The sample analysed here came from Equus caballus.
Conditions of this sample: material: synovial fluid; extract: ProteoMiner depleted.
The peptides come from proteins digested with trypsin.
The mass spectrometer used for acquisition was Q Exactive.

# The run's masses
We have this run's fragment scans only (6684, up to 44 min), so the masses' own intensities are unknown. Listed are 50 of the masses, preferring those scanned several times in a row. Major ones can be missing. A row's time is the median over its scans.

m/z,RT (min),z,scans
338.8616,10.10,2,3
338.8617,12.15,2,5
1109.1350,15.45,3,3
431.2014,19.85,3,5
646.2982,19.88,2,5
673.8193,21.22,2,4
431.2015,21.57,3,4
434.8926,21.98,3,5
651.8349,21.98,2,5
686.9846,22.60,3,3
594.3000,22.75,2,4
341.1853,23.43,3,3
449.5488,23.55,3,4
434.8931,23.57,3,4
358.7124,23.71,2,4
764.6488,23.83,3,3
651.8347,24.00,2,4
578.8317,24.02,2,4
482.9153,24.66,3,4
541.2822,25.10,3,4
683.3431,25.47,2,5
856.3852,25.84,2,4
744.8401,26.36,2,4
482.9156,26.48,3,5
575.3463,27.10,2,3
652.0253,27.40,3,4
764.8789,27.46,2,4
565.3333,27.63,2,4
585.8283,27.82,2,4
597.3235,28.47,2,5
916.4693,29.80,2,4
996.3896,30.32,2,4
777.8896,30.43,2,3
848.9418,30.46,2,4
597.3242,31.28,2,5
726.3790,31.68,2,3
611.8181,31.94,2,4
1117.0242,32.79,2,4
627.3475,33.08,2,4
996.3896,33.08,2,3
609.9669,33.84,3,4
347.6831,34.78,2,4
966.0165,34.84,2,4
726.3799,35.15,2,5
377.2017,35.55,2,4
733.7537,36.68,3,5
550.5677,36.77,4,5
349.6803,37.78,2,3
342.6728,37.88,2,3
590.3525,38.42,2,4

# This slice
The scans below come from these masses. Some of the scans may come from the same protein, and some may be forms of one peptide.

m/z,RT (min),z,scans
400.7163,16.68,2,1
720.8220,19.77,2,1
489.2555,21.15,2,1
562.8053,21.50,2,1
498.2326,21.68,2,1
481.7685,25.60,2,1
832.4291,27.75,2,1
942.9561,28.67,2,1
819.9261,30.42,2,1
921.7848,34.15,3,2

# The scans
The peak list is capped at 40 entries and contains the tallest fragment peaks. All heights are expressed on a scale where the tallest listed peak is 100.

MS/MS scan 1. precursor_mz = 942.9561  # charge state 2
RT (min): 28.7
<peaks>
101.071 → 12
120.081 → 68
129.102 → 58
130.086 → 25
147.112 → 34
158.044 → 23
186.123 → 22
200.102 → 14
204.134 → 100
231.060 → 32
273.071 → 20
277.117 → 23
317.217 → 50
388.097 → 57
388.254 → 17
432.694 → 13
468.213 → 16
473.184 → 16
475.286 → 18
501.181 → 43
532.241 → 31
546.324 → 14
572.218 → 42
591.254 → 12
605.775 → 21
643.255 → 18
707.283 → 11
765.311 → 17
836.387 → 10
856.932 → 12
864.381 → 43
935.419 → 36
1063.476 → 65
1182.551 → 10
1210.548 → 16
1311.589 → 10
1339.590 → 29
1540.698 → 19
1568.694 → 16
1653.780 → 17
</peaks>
Best candidate: [+57.0215]-DSGREYVAQFEASALGK
Posterior probability: 0.35
Next best: D[+57.0215]SGREYVAQFEASALGK (0.35)
The fragments leave the site open.
Protein: Apolipoprotein A-I (APOA1, A0A9L0RR06), if the peptide is right
Fragment annotation (first sequence):
- Imm-Q, 101.071
- Imm-F, 120.081
- y1-H2O, 129.102
- y1-NH3, 130.086
- y1, 147.112
- y2-H2O, 186.123
- internal-AQ, 200.102
- y2, 204.134
- internal-FE, 277.117
- y3, 317.217
- y4, 388.254
- b8++, 468.213
- y5, 475.286
- b9++, 532.241
- y6, 546.324
- b10++, 605.775
- b6, 765.311
- a7, 836.387
- y16++, 856.932
- b7, 864.381
- b8, 935.419
- b9, 1063.476
- a10, 1182.551
- b10, 1210.548
- a11, 1311.589
- b11, 1339.590
- a14, 1540.698
- b14, 1568.694

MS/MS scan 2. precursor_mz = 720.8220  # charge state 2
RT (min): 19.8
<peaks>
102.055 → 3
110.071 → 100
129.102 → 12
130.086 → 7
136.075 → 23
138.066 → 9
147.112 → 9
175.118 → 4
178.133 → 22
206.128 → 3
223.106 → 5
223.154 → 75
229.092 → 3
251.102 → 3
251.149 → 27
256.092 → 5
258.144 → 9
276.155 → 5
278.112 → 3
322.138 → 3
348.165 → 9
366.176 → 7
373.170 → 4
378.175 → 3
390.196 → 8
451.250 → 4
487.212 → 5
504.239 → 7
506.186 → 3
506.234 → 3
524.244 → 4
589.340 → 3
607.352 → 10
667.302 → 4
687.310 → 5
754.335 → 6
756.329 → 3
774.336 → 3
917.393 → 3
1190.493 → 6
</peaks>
Best candidate: HIDSAYSYNNEK
Posterior probability: 0.99
Protein: Aldo-keto reductase family 1 member C23-like protein (PGFS, Q6W8P9)
Fragment annotation:
- Imm-E, 102.055
- Imm-H, 110.071
- y1-H2O, 129.102
- y1-NH3, 130.086
- Imm-Y, 136.075
- y1, 147.112
- internal-YS-CO, 223.106
- a2, 223.154
- internal-NN, 229.092
- internal-YS, 251.102
- b2, 251.149
- y2-H2O, 258.144
- y2, 276.155
- internal-YN, 278.112
- internal-SAY, 322.138
- b3-H2O, 348.165
- b3, 366.176
- y3-NH3, 373.170
- y3, 390.196
- y4-NH3, 487.212
- y4, 504.239
- b5-H2O, 506.234
- b5, 524.244
- y5, 667.302
- b6, 687.310
- y6, 754.335
- b7-H2O, 756.329
- b7, 774.336
- y7, 917.393
- y10, 1190.493

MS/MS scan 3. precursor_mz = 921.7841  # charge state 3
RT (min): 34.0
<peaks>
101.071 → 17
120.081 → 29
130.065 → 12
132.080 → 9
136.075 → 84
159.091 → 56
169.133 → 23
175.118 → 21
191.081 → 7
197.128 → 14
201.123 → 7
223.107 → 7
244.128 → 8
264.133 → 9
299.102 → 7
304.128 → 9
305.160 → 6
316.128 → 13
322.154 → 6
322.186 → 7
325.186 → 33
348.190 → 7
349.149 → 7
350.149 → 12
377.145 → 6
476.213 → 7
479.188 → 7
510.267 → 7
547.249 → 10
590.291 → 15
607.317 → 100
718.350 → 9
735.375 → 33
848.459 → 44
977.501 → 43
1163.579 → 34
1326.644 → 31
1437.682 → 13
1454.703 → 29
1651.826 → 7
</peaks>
Best candidate: ASYSGVSLFSNPVQYWEIQPSTFR
Posterior probability: 0.90
Protein: Decorin (DCN, O46542)
Fragment annotation:
- Imm-Q, 101.071
- Imm-F, 120.081
- Imm-Y, 136.075
- Imm-W, 159.091
- internal-PV-CO, 169.133
- y1, 175.118
- internal-PV, 197.128
- internal-SL, 201.123
- internal-SGV, 244.128
- b3-H2O, 304.128
- y2-NH3, 305.160
- internal-WE, 316.128
- internal-YW-CO, 322.154
- y2, 322.186
- internal-PVQ, 325.186
- internal-SLF, 348.190
- internal-FSN, 349.149
- internal-YW, 350.149
- internal-YWE, 479.188
- y4, 510.267
- b6-H2O, 547.249
- y5-NH3, 590.291
- y5, 607.317
- y6-NH3, 718.350
- y6, 735.375
- y7, 848.459
- y8, 977.501
- y9, 1163.579
- y10, 1326.644
- y11, 1454.703

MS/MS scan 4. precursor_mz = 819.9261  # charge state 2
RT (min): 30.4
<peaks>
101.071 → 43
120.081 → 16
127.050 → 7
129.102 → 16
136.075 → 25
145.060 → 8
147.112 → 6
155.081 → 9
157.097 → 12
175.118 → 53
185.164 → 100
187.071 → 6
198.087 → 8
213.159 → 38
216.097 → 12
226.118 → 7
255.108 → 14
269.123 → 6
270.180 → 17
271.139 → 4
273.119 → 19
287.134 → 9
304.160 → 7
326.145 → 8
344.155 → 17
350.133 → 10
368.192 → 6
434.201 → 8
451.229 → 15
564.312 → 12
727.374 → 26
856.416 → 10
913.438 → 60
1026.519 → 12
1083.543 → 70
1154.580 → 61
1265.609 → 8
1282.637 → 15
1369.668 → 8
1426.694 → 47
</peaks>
Best candidate: LVGSQAGLGEYLFER
Posterior probability: 0.99
Protein: Ferritin light chain (FTL, P02791)
Fragment annotation:
- Imm-Q, 101.071
- Imm-F, 120.081
- internal-GS-H2O, 127.050
- internal-VG-CO, 129.102
- Imm-Y, 136.075
- internal-GS, 145.060
- internal-VG, 157.097
- y1, 175.118
- a2, 185.164
- internal-GE, 187.071
- internal-SQ-H2O, 198.087
- b2, 213.159
- internal-SQ, 216.097
- internal-GSQ-H2O, 255.108
- b3, 270.180
- internal-GSQ, 273.119
- y2-NH3, 287.134
- y2, 304.160
- internal-GSQA, 344.155
- internal-GEY, 350.133
- y3-NH3, 434.201
- y3, 451.229
- y4, 564.312
- y5, 727.374
- y6, 856.416
- y7, 913.438
- y8, 1026.519
- y9, 1083.543
- y10, 1154.580
- y11-NH3, 1265.609
- y11, 1282.637
- y12, 1369.668
- y13, 1426.694

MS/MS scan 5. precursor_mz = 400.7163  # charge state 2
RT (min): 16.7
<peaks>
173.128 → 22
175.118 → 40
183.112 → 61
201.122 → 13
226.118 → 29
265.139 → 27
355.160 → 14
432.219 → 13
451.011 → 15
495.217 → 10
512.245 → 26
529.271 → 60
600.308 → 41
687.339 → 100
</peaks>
Best candidate: ISAPQER
Posterior probability: 0.99
Protein: Alpha-centractin-like protein (K9K3P7)
Fragment annotation:
- a2, 173.128
- y1, 175.118
- b2-H2O, 183.112
- b2, 201.122
- internal-PQ, 226.118
- y4++, 265.139
- internal-PQE, 355.160
- y3, 432.219
- y4-NH3, 512.245
- y4, 529.271
- y5, 600.308
- y6, 687.339

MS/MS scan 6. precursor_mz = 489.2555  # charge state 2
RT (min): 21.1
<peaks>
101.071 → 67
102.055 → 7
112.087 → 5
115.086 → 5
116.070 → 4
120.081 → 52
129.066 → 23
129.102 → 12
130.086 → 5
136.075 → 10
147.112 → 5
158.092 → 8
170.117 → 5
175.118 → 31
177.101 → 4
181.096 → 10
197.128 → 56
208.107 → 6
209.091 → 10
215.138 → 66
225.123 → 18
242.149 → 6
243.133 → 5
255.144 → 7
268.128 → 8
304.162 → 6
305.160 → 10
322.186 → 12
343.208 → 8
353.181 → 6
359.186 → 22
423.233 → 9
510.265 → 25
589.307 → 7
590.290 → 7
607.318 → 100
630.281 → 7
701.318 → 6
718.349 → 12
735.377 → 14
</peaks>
Relative to scan 3, this peptide measures about 1785.83 Da lighter. Shared peaks include scan 3's y1, y2, y4, y5 and y6.
Best candidate: EIQPSTFR
Posterior probability: 0.99
Protein: Decorin (DCN, O46542)
Fragment annotation:
- Imm-Q, 101.071
- a1, 102.055
- Imm-R-NH3, 112.087
- Imm-F, 120.081
- y1-NH3, 158.092
- y1, 175.118
- a2, 215.138
- b2-H2O, 225.123
- internal-IQ, 242.149
- b2, 243.133
- y5++, 304.162
- y2-NH3, 305.160
- y2, 322.186
- b3-H2O, 353.181
- y6-H2O++, 359.186
- y3, 423.233
- y4, 510.265
- y5-H2O, 589.307
- y5-NH3, 590.290
- y5, 607.318
- y6-NH3, 718.349
- y6, 735.377

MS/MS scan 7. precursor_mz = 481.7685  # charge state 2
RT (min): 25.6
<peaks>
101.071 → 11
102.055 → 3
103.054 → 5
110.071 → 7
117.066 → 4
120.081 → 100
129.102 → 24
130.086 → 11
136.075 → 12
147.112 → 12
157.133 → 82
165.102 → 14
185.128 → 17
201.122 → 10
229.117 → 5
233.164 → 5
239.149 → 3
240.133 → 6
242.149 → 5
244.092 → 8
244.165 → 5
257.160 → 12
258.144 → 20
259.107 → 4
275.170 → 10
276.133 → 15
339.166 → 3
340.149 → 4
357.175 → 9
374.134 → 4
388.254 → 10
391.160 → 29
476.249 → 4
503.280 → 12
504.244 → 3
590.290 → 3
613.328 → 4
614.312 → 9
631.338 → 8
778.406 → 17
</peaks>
Best candidate: ALFQDLQK
Posterior probability: 0.99
Protein: Ferritin light chain (FTL, P02791)
Fragment annotation:
- Imm-Q, 101.071
- Imm-F, 120.081
- y1-H2O, 129.102
- y1-NH3, 130.086
- y1, 147.112
- a2, 157.133
- b2, 185.128
- internal-DL-CO, 201.122
- internal-DL, 229.117
- internal-LQ, 242.149
- internal-QD, 244.092
- y2-H2O, 257.160
- y2-NH3, 258.144
- y2, 275.170
- internal-FQ, 276.133
- internal-QDL, 357.175
- y3, 388.254
- internal-FQD, 391.160
- y4, 503.280
- internal-LFQD, 504.244
- y5-H2O, 613.328
- y5-NH3, 614.312
- y5, 631.338
- y6, 778.406

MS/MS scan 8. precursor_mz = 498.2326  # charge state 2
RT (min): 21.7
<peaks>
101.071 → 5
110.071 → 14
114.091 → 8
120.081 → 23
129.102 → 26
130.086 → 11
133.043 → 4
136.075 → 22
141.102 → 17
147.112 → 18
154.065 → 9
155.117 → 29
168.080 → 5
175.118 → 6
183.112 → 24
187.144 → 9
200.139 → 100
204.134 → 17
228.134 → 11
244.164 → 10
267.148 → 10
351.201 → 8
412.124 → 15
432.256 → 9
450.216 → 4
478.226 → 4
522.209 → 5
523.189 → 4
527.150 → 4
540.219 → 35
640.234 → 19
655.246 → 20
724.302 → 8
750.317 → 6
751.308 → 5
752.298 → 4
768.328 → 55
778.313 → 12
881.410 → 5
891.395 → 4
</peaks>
Best candidate: NILDNC[+57.0215]PK with a sodium ion in place of a proton (+21.982 Da); the site is not settled
Posterior probability: 0.90
Protein: Thrombospondin-4 (THBS4, F7E0P3)
Fragment annotation:
- y1-H2O, 129.102
- y1-NH3, 130.086
- Imm-C(cam), 133.043
- y1, 147.112
- a2, 200.139
- b2, 228.134
- y2, 244.164
- b4, 478.226
- y5, 655.246
- a6, 724.302
- y6-H2O, 750.317
- y6-NH3, 751.308
- b6, 752.298
- y6, 768.328
- y7, 881.410

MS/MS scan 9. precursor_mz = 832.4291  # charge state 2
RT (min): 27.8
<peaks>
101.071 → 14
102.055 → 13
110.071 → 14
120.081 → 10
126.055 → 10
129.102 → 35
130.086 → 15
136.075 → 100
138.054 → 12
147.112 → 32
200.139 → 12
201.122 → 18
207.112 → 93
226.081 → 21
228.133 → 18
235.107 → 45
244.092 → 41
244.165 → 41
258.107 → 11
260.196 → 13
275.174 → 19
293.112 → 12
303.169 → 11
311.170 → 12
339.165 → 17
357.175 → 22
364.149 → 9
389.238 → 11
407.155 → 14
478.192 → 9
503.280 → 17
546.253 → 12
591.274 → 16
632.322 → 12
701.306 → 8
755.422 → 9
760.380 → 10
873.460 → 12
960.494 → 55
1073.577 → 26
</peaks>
Best candidate: AYENLISLQENELK
Posterior probability: 0.99
Protein: Nucleobindin 2 (NUCB2, A0A9L0TMZ6)
Fragment annotation:
- Imm-Q, 101.071
- Imm-E, 102.055
- y1-H2O, 129.102
- y1-NH3, 130.086
- Imm-Y, 136.075
- y1, 147.112
- internal-NL-CO, 200.139
- internal-IS, 201.122
- a2, 207.112
- internal-EN-H2O, 226.081
- internal-NL, 228.133
- b2, 235.107
- internal-EN, 244.092
- internal-QE, 258.107
- y2, 260.196
- internal-YE, 293.112
- internal-ENL-H2O, 339.165
- internal-ENL, 357.175
- b3, 364.149
- y3, 389.238
- internal-YEN, 407.155
- b4, 478.192
- y4, 503.280
- b5, 591.274
- y5, 632.322
- y6, 760.380
- y7, 873.460
- y8, 960.494
- y9, 1073.577

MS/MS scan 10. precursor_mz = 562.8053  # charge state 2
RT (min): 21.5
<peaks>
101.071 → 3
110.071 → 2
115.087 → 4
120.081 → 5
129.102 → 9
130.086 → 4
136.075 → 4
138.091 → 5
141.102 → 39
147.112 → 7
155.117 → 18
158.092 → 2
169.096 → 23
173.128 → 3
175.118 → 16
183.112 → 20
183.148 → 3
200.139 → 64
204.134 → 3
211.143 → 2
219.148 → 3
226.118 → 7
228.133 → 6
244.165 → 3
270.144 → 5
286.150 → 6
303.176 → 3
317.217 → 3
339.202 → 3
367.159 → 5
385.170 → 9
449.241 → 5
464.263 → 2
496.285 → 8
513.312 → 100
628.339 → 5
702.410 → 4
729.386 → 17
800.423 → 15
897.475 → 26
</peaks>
Best candidate: NLPATDPIQR
Posterior probability: 0.99
Protein: Extracellular matrix protein 1 (ECM1, F6QYS3)
Fragment annotation:
- Imm-Q, 101.071
- internal-PA-CO, 141.102
- y1-NH3, 158.092
- internal-PA, 169.096
- y1, 175.118
- internal-LP-CO, 183.148
- a2, 200.139
- internal-LP, 211.143
- b2, 228.133
- internal-PAT, 270.144
- y2-NH3, 286.150
- y2, 303.176
- internal-PIQ, 339.202
- internal-PATD, 385.170
- y8++, 449.241
- y4-NH3, 496.285
- y4, 513.312
- y5, 628.339
- y6, 729.386
- y7, 800.423
- y8, 897.475

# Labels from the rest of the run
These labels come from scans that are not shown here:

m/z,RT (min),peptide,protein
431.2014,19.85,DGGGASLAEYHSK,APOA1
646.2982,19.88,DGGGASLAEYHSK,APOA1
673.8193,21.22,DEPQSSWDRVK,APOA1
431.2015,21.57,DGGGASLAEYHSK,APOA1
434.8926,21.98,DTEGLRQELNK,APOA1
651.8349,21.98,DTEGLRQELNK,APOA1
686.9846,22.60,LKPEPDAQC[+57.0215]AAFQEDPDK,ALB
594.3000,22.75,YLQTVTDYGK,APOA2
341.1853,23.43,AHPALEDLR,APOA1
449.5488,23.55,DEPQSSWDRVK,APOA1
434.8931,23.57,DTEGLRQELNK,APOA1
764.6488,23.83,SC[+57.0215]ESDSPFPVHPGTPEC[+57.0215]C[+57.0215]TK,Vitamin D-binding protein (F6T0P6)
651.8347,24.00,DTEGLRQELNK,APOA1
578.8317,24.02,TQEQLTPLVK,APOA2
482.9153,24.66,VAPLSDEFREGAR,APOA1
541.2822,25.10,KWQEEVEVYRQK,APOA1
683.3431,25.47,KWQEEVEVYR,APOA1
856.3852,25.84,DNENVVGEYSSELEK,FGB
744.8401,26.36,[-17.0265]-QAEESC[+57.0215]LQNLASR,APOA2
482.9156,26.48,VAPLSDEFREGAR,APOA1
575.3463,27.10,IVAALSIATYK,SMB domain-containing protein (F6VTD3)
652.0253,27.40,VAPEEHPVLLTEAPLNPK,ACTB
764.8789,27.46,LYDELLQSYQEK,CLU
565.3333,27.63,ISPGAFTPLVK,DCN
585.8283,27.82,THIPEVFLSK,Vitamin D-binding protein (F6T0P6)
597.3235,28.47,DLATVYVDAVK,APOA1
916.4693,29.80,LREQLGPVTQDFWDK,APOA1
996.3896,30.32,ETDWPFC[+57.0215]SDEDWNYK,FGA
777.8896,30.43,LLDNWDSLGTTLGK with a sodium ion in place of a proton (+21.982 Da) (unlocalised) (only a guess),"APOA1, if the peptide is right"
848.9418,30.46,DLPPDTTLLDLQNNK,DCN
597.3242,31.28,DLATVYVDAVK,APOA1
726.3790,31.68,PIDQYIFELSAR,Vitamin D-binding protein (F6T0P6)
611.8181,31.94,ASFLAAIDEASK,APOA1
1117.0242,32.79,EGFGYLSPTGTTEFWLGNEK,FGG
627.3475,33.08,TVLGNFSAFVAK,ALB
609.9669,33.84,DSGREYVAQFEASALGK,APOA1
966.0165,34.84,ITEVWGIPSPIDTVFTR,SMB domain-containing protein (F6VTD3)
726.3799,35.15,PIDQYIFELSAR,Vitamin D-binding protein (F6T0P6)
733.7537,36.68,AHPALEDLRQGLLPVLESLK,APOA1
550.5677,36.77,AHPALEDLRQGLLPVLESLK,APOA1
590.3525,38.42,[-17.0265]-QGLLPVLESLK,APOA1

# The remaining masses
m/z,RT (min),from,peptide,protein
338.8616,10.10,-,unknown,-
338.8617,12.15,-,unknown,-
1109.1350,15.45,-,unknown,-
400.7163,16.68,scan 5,ISAPQER,Alpha-centractin-like protein (K9K3P7)
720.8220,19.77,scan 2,HIDSAYSYNNEK,PGFS
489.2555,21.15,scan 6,EIQPSTFR,DCN
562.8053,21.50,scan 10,NLPATDPIQR,ECM1
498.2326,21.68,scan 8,NILDNC[+57.0215]PK + a sodium ion in place of a proton (+21.982 Da) (site open),THBS4
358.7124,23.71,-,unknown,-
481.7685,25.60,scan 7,ALFQDLQK,FTL
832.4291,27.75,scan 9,AYENLISLQENELK,NUCB2
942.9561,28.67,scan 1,[+57.0215]-DSGREYVAQFEASALGK (only a guess),"APOA1, if the peptide is right"
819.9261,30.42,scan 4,LVGSQAGLGEYLFER,FTL
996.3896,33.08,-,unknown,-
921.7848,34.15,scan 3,ASYSGVSLFSNPVQYWEIQPSTFR,DCN
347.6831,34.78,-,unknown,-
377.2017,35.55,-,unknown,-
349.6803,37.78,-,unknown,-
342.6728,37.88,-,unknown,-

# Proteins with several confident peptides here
- Scans 3 and 6: 2 peptides of Decorin (DCN, O46542). These scans cover residues 323-346 of its 360 residues.
- Scans 4 and 7: 2 peptides of Ferritin light chain (FTL, P02791). These scans cover residues 77-84 and 155-169 of its 175 residues.